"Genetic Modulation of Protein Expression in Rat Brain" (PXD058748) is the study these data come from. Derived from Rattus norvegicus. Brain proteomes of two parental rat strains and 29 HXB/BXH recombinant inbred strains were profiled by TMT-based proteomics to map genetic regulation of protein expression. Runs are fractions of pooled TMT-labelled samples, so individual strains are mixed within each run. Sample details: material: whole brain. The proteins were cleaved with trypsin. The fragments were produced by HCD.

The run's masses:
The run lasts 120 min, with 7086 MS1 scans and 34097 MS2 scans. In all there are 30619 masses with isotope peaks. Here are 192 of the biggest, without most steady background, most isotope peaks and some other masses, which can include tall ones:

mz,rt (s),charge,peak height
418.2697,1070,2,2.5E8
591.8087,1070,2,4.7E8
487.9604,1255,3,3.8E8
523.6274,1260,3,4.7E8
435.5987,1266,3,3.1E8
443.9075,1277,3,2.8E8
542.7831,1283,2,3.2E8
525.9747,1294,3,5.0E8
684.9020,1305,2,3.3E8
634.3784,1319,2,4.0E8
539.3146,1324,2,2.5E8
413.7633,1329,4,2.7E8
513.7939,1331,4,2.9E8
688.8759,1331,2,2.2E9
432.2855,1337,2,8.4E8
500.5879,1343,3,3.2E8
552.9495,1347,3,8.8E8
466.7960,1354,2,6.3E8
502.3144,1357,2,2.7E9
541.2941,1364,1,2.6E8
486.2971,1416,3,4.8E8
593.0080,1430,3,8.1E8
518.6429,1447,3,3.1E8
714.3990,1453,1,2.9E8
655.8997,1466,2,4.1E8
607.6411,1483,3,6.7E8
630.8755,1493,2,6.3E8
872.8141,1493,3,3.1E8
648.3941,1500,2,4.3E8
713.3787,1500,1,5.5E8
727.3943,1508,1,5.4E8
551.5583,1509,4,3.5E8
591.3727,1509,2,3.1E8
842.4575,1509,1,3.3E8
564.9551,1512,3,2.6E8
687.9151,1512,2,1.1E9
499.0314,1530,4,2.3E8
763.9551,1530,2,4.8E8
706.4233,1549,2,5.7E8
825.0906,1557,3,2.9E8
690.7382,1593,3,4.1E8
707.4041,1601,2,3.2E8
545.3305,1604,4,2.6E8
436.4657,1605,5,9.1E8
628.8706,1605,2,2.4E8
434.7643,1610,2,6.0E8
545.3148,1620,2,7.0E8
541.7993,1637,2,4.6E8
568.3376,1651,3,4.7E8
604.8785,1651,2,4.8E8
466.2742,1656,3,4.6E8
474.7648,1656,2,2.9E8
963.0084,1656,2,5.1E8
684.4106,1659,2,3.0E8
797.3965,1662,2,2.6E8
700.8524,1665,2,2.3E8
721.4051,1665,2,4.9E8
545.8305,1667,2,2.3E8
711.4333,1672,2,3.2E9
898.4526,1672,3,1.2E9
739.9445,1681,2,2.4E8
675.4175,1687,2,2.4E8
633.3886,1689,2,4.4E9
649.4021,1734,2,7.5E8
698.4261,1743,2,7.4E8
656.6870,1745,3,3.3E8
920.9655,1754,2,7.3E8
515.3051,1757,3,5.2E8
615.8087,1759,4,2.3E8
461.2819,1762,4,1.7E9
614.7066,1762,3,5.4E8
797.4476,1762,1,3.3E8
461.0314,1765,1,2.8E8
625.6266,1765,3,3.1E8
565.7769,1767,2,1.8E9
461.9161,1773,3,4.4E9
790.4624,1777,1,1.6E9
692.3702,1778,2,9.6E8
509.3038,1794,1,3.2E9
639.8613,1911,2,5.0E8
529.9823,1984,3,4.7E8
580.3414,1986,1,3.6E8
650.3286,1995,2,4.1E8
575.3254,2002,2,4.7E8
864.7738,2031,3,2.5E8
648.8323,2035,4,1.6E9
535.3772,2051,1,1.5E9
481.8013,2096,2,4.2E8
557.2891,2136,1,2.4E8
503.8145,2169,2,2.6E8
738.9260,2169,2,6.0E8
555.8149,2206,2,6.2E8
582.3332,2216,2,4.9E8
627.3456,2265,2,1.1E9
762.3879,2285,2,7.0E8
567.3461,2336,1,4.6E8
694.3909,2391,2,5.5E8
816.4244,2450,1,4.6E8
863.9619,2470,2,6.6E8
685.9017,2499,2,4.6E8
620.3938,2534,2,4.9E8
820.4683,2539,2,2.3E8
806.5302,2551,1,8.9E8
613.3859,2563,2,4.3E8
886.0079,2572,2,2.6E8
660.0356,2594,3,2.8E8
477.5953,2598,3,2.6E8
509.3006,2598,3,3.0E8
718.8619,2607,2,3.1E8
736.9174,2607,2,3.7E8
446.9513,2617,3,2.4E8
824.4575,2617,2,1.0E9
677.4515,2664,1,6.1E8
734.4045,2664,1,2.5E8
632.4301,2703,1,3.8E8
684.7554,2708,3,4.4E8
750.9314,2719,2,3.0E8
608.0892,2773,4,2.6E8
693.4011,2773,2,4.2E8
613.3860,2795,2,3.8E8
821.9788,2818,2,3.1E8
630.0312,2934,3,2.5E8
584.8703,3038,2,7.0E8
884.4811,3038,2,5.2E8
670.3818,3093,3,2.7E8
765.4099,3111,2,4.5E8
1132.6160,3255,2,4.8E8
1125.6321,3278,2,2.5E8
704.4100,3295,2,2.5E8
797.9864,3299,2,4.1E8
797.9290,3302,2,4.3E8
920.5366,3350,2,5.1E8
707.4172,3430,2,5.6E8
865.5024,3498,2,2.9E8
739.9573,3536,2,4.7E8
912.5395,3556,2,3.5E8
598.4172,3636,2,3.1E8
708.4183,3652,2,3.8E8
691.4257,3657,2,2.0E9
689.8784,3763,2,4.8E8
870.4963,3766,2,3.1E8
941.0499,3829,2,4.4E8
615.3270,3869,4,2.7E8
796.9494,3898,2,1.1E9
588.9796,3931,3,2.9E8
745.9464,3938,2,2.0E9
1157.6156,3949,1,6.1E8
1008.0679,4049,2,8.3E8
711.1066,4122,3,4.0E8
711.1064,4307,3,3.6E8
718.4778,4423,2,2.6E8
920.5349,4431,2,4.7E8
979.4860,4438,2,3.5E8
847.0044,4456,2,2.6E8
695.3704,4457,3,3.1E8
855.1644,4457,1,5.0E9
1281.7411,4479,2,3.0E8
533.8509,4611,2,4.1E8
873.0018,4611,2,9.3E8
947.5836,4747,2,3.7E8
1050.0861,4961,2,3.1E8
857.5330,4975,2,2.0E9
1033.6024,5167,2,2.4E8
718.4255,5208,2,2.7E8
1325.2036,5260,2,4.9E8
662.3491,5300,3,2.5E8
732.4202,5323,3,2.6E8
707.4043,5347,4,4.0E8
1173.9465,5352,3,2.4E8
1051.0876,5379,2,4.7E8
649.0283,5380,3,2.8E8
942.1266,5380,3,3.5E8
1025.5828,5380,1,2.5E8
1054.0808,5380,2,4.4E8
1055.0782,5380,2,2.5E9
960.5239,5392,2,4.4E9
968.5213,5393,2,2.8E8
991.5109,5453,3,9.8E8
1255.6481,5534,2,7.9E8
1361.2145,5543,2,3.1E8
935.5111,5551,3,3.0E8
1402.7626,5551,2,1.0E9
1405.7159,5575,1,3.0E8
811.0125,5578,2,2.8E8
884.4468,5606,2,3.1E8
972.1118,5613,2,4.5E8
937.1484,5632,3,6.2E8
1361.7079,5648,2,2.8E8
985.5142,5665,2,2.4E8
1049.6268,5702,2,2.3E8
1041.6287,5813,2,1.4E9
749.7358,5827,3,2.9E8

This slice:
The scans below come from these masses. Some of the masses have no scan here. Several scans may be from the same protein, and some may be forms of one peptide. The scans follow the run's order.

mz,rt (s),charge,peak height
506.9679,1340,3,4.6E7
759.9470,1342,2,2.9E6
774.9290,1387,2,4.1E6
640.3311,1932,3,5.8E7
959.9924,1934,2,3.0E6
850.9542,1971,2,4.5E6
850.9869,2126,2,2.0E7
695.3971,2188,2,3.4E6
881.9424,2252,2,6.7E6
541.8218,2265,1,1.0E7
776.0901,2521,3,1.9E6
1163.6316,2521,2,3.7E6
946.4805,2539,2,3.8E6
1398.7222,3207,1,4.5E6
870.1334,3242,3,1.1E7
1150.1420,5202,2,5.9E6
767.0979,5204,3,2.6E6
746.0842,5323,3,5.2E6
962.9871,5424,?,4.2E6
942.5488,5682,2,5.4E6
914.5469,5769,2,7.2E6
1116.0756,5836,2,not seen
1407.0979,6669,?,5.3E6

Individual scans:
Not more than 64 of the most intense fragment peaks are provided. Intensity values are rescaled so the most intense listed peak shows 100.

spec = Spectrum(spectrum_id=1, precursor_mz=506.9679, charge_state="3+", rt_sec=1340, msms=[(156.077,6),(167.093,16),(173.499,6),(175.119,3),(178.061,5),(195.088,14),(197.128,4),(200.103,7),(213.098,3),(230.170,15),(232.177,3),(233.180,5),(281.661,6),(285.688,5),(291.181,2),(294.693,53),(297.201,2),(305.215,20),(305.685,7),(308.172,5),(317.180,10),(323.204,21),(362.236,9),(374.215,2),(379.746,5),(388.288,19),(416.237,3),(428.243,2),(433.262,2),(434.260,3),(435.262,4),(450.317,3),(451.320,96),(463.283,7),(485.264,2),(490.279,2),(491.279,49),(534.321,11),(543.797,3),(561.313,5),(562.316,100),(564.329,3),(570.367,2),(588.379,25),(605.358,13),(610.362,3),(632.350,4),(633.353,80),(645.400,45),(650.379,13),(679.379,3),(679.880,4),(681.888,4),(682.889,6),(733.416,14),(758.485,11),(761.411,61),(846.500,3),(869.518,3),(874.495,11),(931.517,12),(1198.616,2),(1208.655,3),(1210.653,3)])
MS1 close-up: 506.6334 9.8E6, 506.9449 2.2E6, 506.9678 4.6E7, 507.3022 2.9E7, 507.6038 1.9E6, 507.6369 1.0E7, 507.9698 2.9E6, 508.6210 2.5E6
Interpreted peaks: {"167.093": "int. GH-CO", "195.088": "int. GH", "200.103": "int. AQ", "294.693": "y2^2", "305.215": "whole tag", "308.172": "int. LGH", "323.204": "y3^2", "362.236": "b1", "379.746": "y4^2", "435.262": "y5-NH3^2", "451.320": "y1", "463.283": "a2", "491.279": "b2", "534.321": "a3", "562.316": "b3", "570.367": "y2-H2O", "588.379": "y2", "605.358": "a4", "633.353": "b4", "645.400": "y3", "733.416": "a5", "758.485": "y4", "761.411": "b5", "846.500": "a6", "869.518": "y5-NH3", "874.495": "b6", "931.517": "b7"}
Best hit: (+304.21)-GEAAQLGHK(+304.21) (confidence 99%)

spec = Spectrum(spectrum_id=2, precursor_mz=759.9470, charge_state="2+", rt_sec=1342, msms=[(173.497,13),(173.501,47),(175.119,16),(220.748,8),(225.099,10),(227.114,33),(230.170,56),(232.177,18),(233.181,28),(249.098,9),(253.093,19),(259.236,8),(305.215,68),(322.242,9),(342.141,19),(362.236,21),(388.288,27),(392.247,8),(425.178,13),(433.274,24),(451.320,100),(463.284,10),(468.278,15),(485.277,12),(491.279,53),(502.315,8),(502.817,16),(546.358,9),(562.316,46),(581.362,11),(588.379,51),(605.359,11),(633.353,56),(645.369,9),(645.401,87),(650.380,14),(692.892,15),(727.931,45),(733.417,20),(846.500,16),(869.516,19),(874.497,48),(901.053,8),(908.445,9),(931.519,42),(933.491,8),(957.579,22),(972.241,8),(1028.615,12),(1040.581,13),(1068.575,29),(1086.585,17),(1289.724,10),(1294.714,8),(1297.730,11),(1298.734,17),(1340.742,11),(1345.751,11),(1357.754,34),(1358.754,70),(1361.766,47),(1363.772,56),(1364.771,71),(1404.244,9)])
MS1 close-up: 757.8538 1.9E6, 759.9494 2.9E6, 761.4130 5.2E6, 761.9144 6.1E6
The same neutral mass as scan 1, in a different charge state and at about the same time. Recurring here: scan 1's b2, b3, b4, b6, b7, y1, y2 and y3.
Interpreted peaks: {"305.215": "whole tag", "362.236": "b1", "451.320": "y1", "463.284": "a2", "491.279": "b2", "562.316": "b3", "588.379": "y2", "605.359": "a4", "633.353": "b4", "645.401": "y3", "846.500": "a6", "869.516": "y5-NH3", "874.497": "b6", "931.519": "b7", "957.579": "y6", "1028.615": "y7", "1040.581": "a8", "1068.575": "b8"}
Best hit: (+304.21)-GEAAQLGHK(+304.21) (confidence 99%)

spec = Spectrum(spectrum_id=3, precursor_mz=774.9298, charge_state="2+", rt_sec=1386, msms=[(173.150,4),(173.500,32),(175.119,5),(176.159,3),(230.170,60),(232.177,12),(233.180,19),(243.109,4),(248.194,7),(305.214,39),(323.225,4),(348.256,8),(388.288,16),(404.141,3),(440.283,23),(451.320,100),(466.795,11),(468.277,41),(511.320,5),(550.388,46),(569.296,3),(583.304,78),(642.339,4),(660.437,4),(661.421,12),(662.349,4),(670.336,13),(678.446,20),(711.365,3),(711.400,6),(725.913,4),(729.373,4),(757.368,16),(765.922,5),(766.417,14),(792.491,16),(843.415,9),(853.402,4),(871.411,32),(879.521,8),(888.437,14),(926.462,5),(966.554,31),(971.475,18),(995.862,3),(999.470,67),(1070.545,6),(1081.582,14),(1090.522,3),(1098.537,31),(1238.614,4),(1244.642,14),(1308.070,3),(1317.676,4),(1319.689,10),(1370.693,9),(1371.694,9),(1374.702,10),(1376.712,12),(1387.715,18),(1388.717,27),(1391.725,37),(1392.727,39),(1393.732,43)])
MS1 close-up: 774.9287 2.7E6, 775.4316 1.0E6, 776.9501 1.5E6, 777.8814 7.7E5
Interpreted peaks: {"243.109": "int. NQ", "305.214": "whole tag", "404.141": "int. DSSN", "440.283": "a1", "451.320": "y1", "468.277": "b1", "550.388": "y2", "583.304": "b2", "642.339": "a3", "660.437": "y3-H2O", "661.421": "y3-NH3", "670.336": "b3", "678.446": "y3", "729.373": "a4", "757.368": "b4", "765.922": "precursor-H2O^2", "766.417": "precursor-NH3^2", "792.491": "y4", "843.415": "a5", "853.402": "b5-H2O", "871.411": "b5", "879.521": "y5", "966.554": "y6", "971.475": "a6", "999.470": "b6", "1070.545": "a7", "1081.582": "y7", "1098.537": "b7"}
Best hit: (+304.21)-YDSSNQVK(+304.21) (confidence 99%)

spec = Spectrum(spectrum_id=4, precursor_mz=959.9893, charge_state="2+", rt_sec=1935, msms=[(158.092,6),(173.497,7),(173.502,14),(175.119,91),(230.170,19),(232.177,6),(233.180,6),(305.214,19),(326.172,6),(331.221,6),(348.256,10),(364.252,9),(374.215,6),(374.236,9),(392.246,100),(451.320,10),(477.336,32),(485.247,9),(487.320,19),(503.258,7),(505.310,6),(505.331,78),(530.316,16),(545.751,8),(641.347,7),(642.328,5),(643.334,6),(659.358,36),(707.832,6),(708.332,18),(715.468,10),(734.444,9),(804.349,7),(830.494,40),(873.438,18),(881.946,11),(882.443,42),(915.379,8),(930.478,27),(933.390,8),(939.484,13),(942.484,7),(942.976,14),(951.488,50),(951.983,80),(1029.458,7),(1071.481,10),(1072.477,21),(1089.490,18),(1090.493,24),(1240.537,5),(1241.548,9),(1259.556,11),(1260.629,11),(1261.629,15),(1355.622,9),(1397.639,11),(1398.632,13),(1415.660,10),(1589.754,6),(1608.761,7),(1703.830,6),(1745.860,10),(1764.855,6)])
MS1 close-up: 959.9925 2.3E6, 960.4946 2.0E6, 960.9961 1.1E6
Interpreted peaks: {"158.092": "y1-NH3", "175.119": "y1", "305.214": "whole tag", "326.172": "int. PLD", "331.221": "y2", "364.252": "a1", "392.246": "b1", "477.336": "a2", "485.247": "int. EAQR", "487.320": "b2-H2O", "505.331": "b2", "530.316": "y4", "641.347": "y5-H2O", "642.328": "y5-NH3", "659.358": "y5", "707.832": "y12^2", "715.468": "b4", "830.494": "b5", "951.488": "precursor-NH3^2", "951.983": "precursor-NH3^2+i", "1071.481": "y9-H2O", "1089.490": "y9", "1090.493": "y9+i", "1260.629": "b9", "1261.629": "b9+i", "1397.639": "y12-NH3", "1398.632": "y12-NH3+i"}
Best hit: (+304.21)-SIPLDEGEDEAQRR (confidence 99%)

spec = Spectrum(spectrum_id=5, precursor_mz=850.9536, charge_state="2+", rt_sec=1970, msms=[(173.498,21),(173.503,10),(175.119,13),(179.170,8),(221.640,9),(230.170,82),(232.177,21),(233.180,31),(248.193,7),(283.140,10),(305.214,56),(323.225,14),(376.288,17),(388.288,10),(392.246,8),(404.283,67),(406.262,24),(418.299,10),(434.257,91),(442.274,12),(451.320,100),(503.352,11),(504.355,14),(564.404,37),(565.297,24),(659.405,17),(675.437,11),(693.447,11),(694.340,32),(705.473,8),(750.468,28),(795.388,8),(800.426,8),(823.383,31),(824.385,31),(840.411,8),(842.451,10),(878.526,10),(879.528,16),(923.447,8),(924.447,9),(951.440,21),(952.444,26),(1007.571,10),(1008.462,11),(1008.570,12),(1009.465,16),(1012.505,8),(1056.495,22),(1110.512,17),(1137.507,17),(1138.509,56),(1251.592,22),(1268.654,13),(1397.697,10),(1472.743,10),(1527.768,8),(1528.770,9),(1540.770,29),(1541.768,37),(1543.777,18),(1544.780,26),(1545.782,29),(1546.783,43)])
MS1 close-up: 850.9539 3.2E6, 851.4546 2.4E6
Interpreted peaks: {"305.214": "whole tag", "406.262": "a1", "434.257": "b1", "451.320": "y1", "564.404": "y2", "565.297": "b2", "675.437": "y3-H2O", "693.447": "y3", "694.340": "b3", "750.468": "y4", "795.388": "a4", "823.383": "b4", "824.385": "b4+i", "878.526": "y5", "923.447": "a5", "924.447": "a5+i", "951.440": "b5", "1007.571": "y6", "1008.462": "b6", "1008.570": "y6+i", "1137.507": "b7"}
Best hit: (+304.21)-EMEEQGEIK(+304.21) (confidence 99%)

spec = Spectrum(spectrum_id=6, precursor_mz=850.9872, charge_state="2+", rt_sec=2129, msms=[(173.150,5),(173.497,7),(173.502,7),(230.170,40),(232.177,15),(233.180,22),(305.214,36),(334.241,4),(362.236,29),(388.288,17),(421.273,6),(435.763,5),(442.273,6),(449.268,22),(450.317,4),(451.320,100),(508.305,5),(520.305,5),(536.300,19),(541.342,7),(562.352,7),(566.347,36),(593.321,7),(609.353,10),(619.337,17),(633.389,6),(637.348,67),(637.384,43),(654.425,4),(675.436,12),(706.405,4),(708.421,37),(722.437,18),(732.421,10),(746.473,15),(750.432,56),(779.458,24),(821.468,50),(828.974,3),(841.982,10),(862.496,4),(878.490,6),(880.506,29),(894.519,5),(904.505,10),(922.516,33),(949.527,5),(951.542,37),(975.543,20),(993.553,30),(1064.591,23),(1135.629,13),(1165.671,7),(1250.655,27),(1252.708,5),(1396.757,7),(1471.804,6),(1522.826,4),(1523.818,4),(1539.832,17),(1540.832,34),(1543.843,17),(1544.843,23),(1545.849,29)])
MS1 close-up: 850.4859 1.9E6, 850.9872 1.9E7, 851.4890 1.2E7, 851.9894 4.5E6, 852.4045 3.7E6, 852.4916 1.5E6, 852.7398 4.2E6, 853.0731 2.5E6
Interpreted peaks: {"305.214": "whole tag", "334.241": "a1", "362.236": "b1", "421.273": "a2", "449.268": "b2", "451.320": "y1", "508.305": "a3", "536.300": "b3", "566.347": "y2", "609.353": "a4", "619.337": "b4-H2O", "637.348": "b4", "637.384": "y3", "708.421": "y4", "722.437": "a5", "732.421": "b5-H2O", "750.432": "b5", "779.458": "y5", "821.468": "b6", "841.982": "precursor-H2O^2", "862.496": "y6-H2O", "880.506": "y6", "894.519": "a7", "904.505": "b7-H2O", "922.516": "b7", "951.542": "y7", "975.543": "b8-H2O", "993.553": "b8", "1064.591": "b9", "1135.629": "b10", "1165.671": "y9", "1250.655": "b11", "1252.708": "y10"}
Best hit: (+304.21)-GSSTIATAAADK(+304.21) (confidence 99%)

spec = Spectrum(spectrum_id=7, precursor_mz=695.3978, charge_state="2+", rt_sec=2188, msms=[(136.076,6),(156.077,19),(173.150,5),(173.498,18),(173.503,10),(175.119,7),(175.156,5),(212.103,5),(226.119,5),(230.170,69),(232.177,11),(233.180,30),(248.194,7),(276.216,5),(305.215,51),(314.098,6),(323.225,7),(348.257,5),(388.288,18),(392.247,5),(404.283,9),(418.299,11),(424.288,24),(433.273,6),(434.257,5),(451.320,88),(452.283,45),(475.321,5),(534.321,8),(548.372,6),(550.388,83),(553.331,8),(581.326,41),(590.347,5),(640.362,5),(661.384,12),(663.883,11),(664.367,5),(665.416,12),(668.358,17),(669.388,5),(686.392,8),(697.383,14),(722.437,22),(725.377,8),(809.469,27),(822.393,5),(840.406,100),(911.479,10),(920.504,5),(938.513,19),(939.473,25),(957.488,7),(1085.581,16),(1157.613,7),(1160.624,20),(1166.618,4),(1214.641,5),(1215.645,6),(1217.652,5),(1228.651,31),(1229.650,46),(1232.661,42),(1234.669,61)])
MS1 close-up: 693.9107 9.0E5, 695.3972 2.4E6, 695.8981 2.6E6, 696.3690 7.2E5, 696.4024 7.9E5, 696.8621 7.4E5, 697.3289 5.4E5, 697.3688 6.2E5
Interpreted peaks: {"305.215": "whole tag", "424.288": "a1", "451.320": "y1", "452.283": "b1", "550.388": "y2", "553.331": "a2", "581.326": "b2", "640.362": "a3", "665.416": "y3", "668.358": "b3", "686.392": "precursor-H2O^2", "697.383": "a4", "722.437": "y4", "725.377": "b4", "809.469": "y5", "822.393": "b5-H2O", "840.406": "b5", "911.479": "a6", "920.504": "y6-H2O", "938.513": "y6", "939.473": "b6"}
Best hit: (+304.21)-FESGDVK(+304.21) (confidence 99%)

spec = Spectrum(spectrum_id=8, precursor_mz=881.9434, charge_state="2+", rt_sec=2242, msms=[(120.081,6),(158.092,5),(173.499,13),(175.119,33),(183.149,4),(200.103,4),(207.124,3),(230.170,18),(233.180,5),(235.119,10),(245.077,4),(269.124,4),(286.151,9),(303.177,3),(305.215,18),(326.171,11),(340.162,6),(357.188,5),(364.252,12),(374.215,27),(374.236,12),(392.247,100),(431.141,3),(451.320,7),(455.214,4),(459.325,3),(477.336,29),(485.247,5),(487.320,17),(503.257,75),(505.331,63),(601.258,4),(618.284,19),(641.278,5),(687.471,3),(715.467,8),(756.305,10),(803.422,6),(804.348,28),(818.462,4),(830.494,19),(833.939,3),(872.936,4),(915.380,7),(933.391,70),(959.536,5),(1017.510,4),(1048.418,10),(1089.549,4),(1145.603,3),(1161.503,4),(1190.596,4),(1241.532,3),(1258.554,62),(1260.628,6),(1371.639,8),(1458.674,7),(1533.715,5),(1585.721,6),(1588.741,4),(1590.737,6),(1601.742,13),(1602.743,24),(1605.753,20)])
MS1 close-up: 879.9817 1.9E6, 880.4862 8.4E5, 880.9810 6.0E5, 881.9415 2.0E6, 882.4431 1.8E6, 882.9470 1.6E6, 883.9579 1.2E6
Compared with scan 4, the neutral mass is about 156.09 Da lighter. Shared peaks include scan 4's b1, b2, b4, b5, b9 and y1. Moved by the same mass: scan 4's y4 to 374.215 (y3 here), y5 to 503.257 (y4 here), y9 to 933.391 (y8 here).
Interpreted peaks: {"158.092": "y1-NH3", "175.119": "y1", "200.103": "int. AQ", "245.077": "int. DE", "286.151": "y2-NH3", "303.177": "y2", "305.215": "whole tag", "326.171": "int. PLD", "357.188": "y3-NH3", "364.252": "a1", "374.215": "y3", "392.247": "b1", "431.141": "int. DEGE", "455.214": "int. PLDE", "477.336": "a2", "485.247": "y4-H2O", "487.320": "b2-H2O", "503.257": "y4", "505.331": "b2", "601.258": "y5-NH3", "618.284": "y5", "641.278": "int. PLDEGE", "687.471": "a4", "715.467": "b4", "804.348": "y7", "830.494": "b5", "872.936": "precursor-H2O^2", "915.380": "y8-H2O", "933.391": "y8", "959.536": "b6", "1048.418": "y9", "1145.603": "b8", "1161.503": "y10", "1241.532": "y11-NH3", "1258.554": "y11", "1260.628": "b9", "1371.639": "y12"}
Best hit: (+304.21)-SIPLDEGEDEAQR (confidence 99%)

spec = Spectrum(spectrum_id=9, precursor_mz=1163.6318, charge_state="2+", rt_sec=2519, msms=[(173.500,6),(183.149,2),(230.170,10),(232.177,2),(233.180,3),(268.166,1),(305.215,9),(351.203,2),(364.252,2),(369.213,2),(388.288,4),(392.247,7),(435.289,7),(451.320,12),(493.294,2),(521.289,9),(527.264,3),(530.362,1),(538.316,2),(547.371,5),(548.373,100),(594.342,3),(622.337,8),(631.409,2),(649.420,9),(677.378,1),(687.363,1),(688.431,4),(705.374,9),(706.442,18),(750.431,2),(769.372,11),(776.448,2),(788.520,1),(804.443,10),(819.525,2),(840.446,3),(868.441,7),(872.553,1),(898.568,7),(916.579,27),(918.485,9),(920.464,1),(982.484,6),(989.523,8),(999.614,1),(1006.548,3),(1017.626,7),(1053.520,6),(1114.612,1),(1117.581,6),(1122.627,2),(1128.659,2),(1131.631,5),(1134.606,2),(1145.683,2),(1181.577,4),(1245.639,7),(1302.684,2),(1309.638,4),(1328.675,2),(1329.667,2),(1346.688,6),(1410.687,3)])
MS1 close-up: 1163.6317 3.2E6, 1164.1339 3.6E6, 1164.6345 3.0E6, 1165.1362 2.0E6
Interpreted peaks: {"268.166": "int. PLG", "305.215": "whole tag", "364.252": "a1", "369.213": "int. TPLG", "392.247": "b1", "451.320": "y1", "493.294": "a2", "521.289": "b2", "530.362": "y2-H2O", "548.373": "y2", "594.342": "a3", "622.337": "b3", "631.409": "y3-H2O", "649.420": "y3", "688.431": "y4-H2O", "705.374": "b4-CH4SO", "706.442": "y4", "769.372": "b4", "804.443": "b5-CH4SO", "819.525": "y5", "840.446": "a5", "868.441": "b5", "898.568": "y6-H2O", "916.579": "y6", "918.485": "b6-CH4SO", "982.484": "b6", "989.523": "b7-CH4SO", "999.614": "y7-H2O", "1017.626": "y7", "1053.520": "b7", "1117.581": "b8-CH4SO", "1128.659": "y8-NH3", "1131.631": "precursor-CH4SO^2", "1145.683": "y8", "1181.577": "b8", "1245.639": "b9-CH4SO", "1309.638": "b9", "1346.688": "b10-CH4SO", "1410.687": "b10"}
Best hit: (+304.21)-SETM(+15.99)VNAQQTPLGTPK(+304.21) (confidence 99%)

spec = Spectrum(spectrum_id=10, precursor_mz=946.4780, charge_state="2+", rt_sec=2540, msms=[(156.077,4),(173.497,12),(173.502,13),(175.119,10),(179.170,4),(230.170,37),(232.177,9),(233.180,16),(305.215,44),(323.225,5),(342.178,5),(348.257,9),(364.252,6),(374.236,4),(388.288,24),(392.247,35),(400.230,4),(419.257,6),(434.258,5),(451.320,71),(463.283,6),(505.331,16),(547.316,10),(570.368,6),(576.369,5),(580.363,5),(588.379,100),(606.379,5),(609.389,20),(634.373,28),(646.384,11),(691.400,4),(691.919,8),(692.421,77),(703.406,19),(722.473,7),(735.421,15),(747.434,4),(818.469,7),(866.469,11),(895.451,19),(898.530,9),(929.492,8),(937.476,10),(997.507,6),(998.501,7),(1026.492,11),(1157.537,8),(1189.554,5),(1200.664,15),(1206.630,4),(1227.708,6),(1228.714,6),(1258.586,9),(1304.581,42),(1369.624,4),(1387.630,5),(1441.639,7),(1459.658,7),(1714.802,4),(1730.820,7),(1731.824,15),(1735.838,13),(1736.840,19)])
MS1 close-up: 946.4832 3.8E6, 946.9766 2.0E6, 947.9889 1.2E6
Interpreted peaks: {"305.215": "whole tag", "364.252": "a1", "392.247": "b1", "451.320": "y1", "505.331": "b2", "570.368": "y2-H2O", "588.379": "y2", "606.379": "a3", "634.373": "b3", "703.406": "y3", "735.421": "b4", "866.469": "y4", "895.451": "b5", "937.476": "precursor-H2O^2", "997.507": "y5", "998.501": "a6", "1026.492": "b6", "1157.537": "y6", "1189.554": "b7", "1258.586": "y7", "1304.581": "b8", "1369.624": "y8-H2O", "1387.630": "y8", "1441.639": "b9"}
Best hit: (+304.21)-SLETC(+57.02)MYDHK(+304.21) (confidence 99%)

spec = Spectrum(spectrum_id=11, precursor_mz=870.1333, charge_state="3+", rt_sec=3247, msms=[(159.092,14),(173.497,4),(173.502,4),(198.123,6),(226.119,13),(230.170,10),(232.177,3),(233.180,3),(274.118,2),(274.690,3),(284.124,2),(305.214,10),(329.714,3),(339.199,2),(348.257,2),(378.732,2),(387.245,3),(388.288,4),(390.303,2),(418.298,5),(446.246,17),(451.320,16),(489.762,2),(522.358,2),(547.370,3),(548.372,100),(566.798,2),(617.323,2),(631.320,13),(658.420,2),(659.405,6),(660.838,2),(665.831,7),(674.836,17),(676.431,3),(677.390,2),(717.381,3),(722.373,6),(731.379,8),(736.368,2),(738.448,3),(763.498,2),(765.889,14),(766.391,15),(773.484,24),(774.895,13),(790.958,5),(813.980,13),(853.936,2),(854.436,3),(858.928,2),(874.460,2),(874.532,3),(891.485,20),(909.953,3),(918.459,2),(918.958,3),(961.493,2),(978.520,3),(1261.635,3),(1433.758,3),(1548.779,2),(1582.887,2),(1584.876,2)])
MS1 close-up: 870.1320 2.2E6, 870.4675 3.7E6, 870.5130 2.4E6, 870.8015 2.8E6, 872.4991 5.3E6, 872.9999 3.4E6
Interpreted peaks: {"159.092": "W immonium", "198.123": "int. PQ-CO", "226.119": "int. PQ", "274.118": "int. SW", "274.690": "y2^2", "284.124": "int. PGE", "305.214": "whole tag", "339.199": "b3^2", "378.732": "y4-NH3^2", "387.245": "y4^2", "446.246": "b5^2", "451.320": "y1", "489.762": "b6^2", "548.372": "y2", "566.798": "b8^2", "631.320": "b9^2", "658.420": "y3-H2O", "659.405": "y3-NH3", "665.831": "b10-H2O^2", "674.836": "b10^2", "676.431": "y3", "677.390": "b3", "722.373": "b11-H2O^2", "731.379": "b11^2", "765.889": "b12-H2O^2", "766.391": "b12-H2O^2+i", "773.484": "y4", "774.895": "b12^2", "858.928": "b13-H2O^2", "874.460": "b5-NH3", "874.532": "y5", "891.485": "b5", "909.953": "b14-NH3^2", "918.459": "b14^2", "918.958": "b14^2+i", "961.493": "b6-NH3", "978.520": "b6", "1261.635": "b9", "1548.779": "b12"}
Best hit: (+304.21)-RSEVDSPGESLSWTPQPK(+304.21) (confidence 99%)

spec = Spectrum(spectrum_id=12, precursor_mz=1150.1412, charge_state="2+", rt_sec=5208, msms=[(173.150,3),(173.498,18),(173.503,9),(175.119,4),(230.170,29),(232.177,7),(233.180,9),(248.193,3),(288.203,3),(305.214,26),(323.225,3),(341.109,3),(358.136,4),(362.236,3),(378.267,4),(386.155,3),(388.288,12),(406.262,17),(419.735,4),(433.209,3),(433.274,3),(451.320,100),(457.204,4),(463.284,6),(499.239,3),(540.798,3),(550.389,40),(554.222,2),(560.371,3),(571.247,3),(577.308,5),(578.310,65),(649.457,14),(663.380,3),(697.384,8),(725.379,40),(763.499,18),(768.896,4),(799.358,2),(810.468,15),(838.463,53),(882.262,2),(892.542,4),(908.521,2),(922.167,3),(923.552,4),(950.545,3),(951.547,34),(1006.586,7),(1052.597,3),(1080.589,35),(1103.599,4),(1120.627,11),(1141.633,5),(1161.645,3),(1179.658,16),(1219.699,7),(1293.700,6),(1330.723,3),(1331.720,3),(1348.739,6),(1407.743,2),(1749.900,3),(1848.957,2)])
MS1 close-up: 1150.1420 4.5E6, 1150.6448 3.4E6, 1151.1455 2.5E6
Interpreted peaks: {"305.214": "whole tag", "358.136": "int. NNE", "378.267": "a1", "406.262": "b1", "433.209": "int. GDFL", "451.320": "y1", "457.204": "int. EVNN", "463.284": "b2", "550.389": "y2", "578.310": "b3", "649.457": "y3", "697.384": "a4", "725.379": "b4", "763.499": "y4", "810.468": "a5", "838.463": "b5", "892.542": "y5", "923.552": "a6", "951.547": "b6", "1006.586": "y6", "1052.597": "a7", "1080.589": "b7", "1103.599": "y7-NH3", "1120.627": "y7", "1141.633": "precursor-NH3^2", "1161.645": "b8-H2O", "1179.658": "b8", "1219.699": "y8", "1293.700": "b9", "1330.723": "y9-H2O", "1331.720": "y9-NH3", "1348.739": "y9", "1407.743": "b10", "1749.900": "b13", "1848.957": "b14"}
Best hit: (+304.21)-TGDFLIEVNNENVVK(+304.21) (confidence 99%)

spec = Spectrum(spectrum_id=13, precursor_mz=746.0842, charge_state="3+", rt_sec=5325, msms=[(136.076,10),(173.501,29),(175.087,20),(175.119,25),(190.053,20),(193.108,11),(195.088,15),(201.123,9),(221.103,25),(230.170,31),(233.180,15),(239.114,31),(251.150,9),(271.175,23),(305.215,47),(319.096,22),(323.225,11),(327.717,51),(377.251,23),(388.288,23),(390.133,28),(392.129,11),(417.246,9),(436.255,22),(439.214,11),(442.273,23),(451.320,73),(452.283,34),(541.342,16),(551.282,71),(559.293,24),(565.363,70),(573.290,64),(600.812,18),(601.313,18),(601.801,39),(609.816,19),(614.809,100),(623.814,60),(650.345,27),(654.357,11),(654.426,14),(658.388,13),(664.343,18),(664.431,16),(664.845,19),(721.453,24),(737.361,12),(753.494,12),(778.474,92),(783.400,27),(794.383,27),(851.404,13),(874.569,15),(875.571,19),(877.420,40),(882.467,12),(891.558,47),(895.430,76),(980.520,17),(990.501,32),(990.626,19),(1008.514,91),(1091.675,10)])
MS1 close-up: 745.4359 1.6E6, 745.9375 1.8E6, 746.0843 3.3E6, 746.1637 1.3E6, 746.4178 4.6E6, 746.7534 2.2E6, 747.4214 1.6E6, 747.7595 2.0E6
Interpreted peaks: {"201.123": "int. TV", "221.103": "int. HT-H2O", "239.114": "int. HT", "251.150": "int. LH", "305.215": "whole tag", "436.255": "b1", "451.320": "y1", "551.282": "b2", "565.363": "y2", "573.290": "b7^2", "614.809": "b8-H2O^2", "623.814": "b8^2", "664.343": "b9-H2O^2", "664.431": "y3", "664.845": "b9-H2O^2+i", "721.453": "y4", "737.361": "b3", "778.474": "y5", "794.383": "b4", "877.420": "b5-H2O", "891.558": "y6", "895.430": "b5", "980.520": "a6", "990.501": "b6-H2O", "990.626": "y7", "1008.514": "b6", "1091.675": "y8"}
Best hit: (+304.21)-MDWGTLHTVIGGVNK(+304.21) (confidence 99%)

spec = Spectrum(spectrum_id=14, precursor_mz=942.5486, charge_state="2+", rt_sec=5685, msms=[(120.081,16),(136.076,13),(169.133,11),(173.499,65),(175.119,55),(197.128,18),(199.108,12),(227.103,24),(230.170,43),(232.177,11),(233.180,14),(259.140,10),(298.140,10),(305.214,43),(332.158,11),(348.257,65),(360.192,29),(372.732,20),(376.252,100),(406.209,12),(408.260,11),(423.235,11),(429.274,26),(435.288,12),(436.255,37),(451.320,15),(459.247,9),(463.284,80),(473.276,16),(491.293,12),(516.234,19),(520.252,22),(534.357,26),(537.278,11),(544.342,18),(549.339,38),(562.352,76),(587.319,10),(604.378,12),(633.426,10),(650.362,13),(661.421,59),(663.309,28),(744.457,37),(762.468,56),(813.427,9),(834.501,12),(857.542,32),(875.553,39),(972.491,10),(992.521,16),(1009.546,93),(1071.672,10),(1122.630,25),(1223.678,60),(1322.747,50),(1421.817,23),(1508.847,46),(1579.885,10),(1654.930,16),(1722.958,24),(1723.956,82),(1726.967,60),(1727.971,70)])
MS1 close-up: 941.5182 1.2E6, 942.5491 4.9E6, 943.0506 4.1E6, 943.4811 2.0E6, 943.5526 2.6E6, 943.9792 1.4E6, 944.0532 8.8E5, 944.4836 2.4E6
Interpreted peaks: {"120.081": "F immonium", "136.076": "Y immonium", "169.133": "int. PV-CO", "175.119": "y1", "197.128": "int. PV", "259.140": "y2-NH3", "305.214": "whole tag", "348.257": "a1", "360.192": "int. PVY", "376.252": "b1", "406.209": "y3-NH3", "423.235": "y3", "435.288": "a2", "463.284": "b2", "473.276": "int. LPVY", "520.252": "y4-NH3", "534.357": "a3", "537.278": "y4", "544.342": "b3-H2O", "562.352": "b3", "587.319": "int. PVYLN", "633.426": "a4", "650.362": "y5", "661.421": "b4", "744.457": "b5-H2O", "762.468": "b5", "813.427": "y6", "857.542": "b6-H2O", "875.553": "b6", "992.521": "y8-NH3", "1009.546": "y8", "1071.672": "b8", "1122.630": "y9", "1223.678": "y10", "1322.747": "y11", "1421.817": "y12", "1508.847": "y13"}
Best hit: (+304.21)-ASVVTLPVYLNFTR (confidence 99%)

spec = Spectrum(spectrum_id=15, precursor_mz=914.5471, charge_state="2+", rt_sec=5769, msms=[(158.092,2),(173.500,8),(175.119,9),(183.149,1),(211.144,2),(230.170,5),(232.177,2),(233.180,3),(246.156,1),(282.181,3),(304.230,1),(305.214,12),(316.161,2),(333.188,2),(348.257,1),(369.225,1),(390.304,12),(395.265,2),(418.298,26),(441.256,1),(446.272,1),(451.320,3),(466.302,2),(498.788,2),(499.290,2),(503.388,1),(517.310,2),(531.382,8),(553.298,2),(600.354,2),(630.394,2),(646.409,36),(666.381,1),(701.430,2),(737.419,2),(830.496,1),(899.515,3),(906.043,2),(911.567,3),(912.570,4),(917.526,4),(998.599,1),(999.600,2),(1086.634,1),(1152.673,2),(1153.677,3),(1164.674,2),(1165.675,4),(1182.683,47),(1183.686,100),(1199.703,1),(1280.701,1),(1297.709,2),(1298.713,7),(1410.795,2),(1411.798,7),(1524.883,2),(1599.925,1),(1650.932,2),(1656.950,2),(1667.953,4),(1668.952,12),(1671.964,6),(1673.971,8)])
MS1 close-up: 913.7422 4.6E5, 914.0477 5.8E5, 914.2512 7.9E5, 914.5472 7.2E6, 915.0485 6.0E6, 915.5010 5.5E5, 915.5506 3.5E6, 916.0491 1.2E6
Interpreted peaks: {"158.092": "y1-NH3", "175.119": "y1", "183.149": "int. PL-CO", "211.144": "int. PL", "246.156": "y2", "282.181": "int. PLA", "305.214": "whole tag", "316.161": "y3-NH3", "333.188": "y3", "390.304": "a1", "395.265": "int. PLAL", "418.298": "b1", "446.272": "y4", "466.302": "int. PLALA", "503.388": "a2", "517.310": "y5", "531.382": "b2", "553.298": "int. PSSPLA", "630.394": "y6", "646.409": "b3", "701.430": "y7", "830.496": "b5", "899.515": "b6-H2O", "911.567": "y9", "917.526": "b6", "998.599": "y10", "1164.674": "y12-H2O", "1182.683": "y12", "1297.709": "y13", "1410.795": "y14"}
Best hit: (+304.21)-LLDPSSPLALALSAR (confidence 99%)

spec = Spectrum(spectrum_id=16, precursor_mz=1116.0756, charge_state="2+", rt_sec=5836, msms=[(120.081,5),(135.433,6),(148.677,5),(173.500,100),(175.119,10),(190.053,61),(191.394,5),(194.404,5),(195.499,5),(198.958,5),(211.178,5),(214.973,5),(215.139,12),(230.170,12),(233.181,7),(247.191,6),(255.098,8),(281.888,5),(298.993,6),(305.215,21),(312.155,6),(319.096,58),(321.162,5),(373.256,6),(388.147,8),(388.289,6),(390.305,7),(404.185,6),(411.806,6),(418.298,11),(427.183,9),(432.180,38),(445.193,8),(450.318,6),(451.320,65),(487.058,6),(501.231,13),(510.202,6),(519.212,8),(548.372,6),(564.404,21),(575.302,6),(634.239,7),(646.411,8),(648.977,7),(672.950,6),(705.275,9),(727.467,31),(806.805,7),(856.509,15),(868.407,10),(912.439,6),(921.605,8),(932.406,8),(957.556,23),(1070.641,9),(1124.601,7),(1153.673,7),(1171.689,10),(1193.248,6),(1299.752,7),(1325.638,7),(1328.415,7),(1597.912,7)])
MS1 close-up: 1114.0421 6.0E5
Interpreted peaks: {"190.053": "b1", "215.139": "int. TL", "255.098": "b2-CH4SO", "305.215": "whole tag", "319.096": "b2", "388.147": "int. SDAN", "404.185": "a3", "432.180": "b3", "445.193": "int. ELSD", "451.320": "y1", "519.212": "b4", "564.404": "y2", "634.239": "b5", "705.275": "b6", "727.467": "y3", "856.509": "y4", "868.407": "b8-CH4SO", "932.406": "b8", "957.556": "y5", "1070.641": "y6", "1153.673": "y7-H2O", "1171.689": "y7", "1299.752": "y8", "1597.912": "y11"}
Best hit: (+42.01)-M(+15.99)ELSDANLQTLTEYLK(+304.21) (confidence 99%)

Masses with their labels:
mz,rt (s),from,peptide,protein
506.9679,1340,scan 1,(+304.21)-GEAAQLGHK(+304.21),Tln2
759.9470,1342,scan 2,(+304.21)-GEAAQLGHK(+304.21),Tln2
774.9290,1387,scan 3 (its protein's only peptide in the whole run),(+304.21)-YDSSNQVK(+304.21),Mbd3 (rests on one peptide)
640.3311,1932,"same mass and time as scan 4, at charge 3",(+304.21)-SIPLDEGEDEAQRR,a variant or close relative of Dync1h1
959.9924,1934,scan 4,(+304.21)-SIPLDEGEDEAQRR,a variant or close relative of Dync1h1
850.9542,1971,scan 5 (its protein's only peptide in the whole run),(+304.21)-EMEEQGEIK(+304.21),Evi5 (rests on one peptide)
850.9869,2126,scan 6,(+304.21)-GSSTIATAAADK(+304.21),Cse1l
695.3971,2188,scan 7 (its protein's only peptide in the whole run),(+304.21)-FESGDVK(+304.21),Commd4 (rests on one peptide)
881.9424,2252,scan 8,(+304.21)-SIPLDEGEDEAQR,a variant or close relative of Dync1h1
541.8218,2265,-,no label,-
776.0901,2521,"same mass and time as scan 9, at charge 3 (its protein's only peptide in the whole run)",(+304.21)-SETM(+15.99)VNAQQTPLGTPK(+304.21),Palm (rests on one peptide)
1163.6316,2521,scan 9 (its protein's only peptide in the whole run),(+304.21)-SETM(+15.99)VNAQQTPLGTPK(+304.21),Palm (rests on one peptide)
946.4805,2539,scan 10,(+304.21)-SLETC(+57.02)MYDHK(+304.21),Dync1h1
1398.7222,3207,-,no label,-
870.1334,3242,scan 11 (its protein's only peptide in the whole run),(+304.21)-RSEVDSPGESLSWTPQPK(+304.21),KIAA1671 homolog (A0A0G2JZ88) (rests on one peptide)
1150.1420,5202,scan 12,(+304.21)-TGDFLIEVNNENVVK(+304.21),Shank2
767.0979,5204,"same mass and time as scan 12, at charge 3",(+304.21)-TGDFLIEVNNENVVK(+304.21),Shank2
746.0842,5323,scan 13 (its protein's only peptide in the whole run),(+304.21)-MDWGTLHTVIGGVNK(+304.21),Gjb6 (rests on one peptide)
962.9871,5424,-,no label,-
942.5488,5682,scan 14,(+304.21)-ASVVTLPVYLNFTR,Dync1h1
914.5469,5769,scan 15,(+304.21)-LLDPSSPLALALSAR,Shank2
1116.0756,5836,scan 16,(+42.01)-M(+15.99)ELSDANLQTLTEYLK(+304.21),Cse1l
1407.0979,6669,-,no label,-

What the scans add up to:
- Scans 4, 8, 10 and 14: 4 peptides of Cytoplasmic dynein 1 heavy chain 1 (Dync1h1, P38650) or of its close relatives.
- Scans 6 and 16: 2 peptides of Exportin-2 (Cse1l, A0ABK0L107). These scans cover residues 1-16 and 715-726 of its 978 residues.
- Scans 12 and 15: 2 peptides of SH3 and multiple ankyrin repeat domains protein 2 (Shank2, Q9QX74). These scans cover residues 303-317 and 834-848 of its 1474 residues.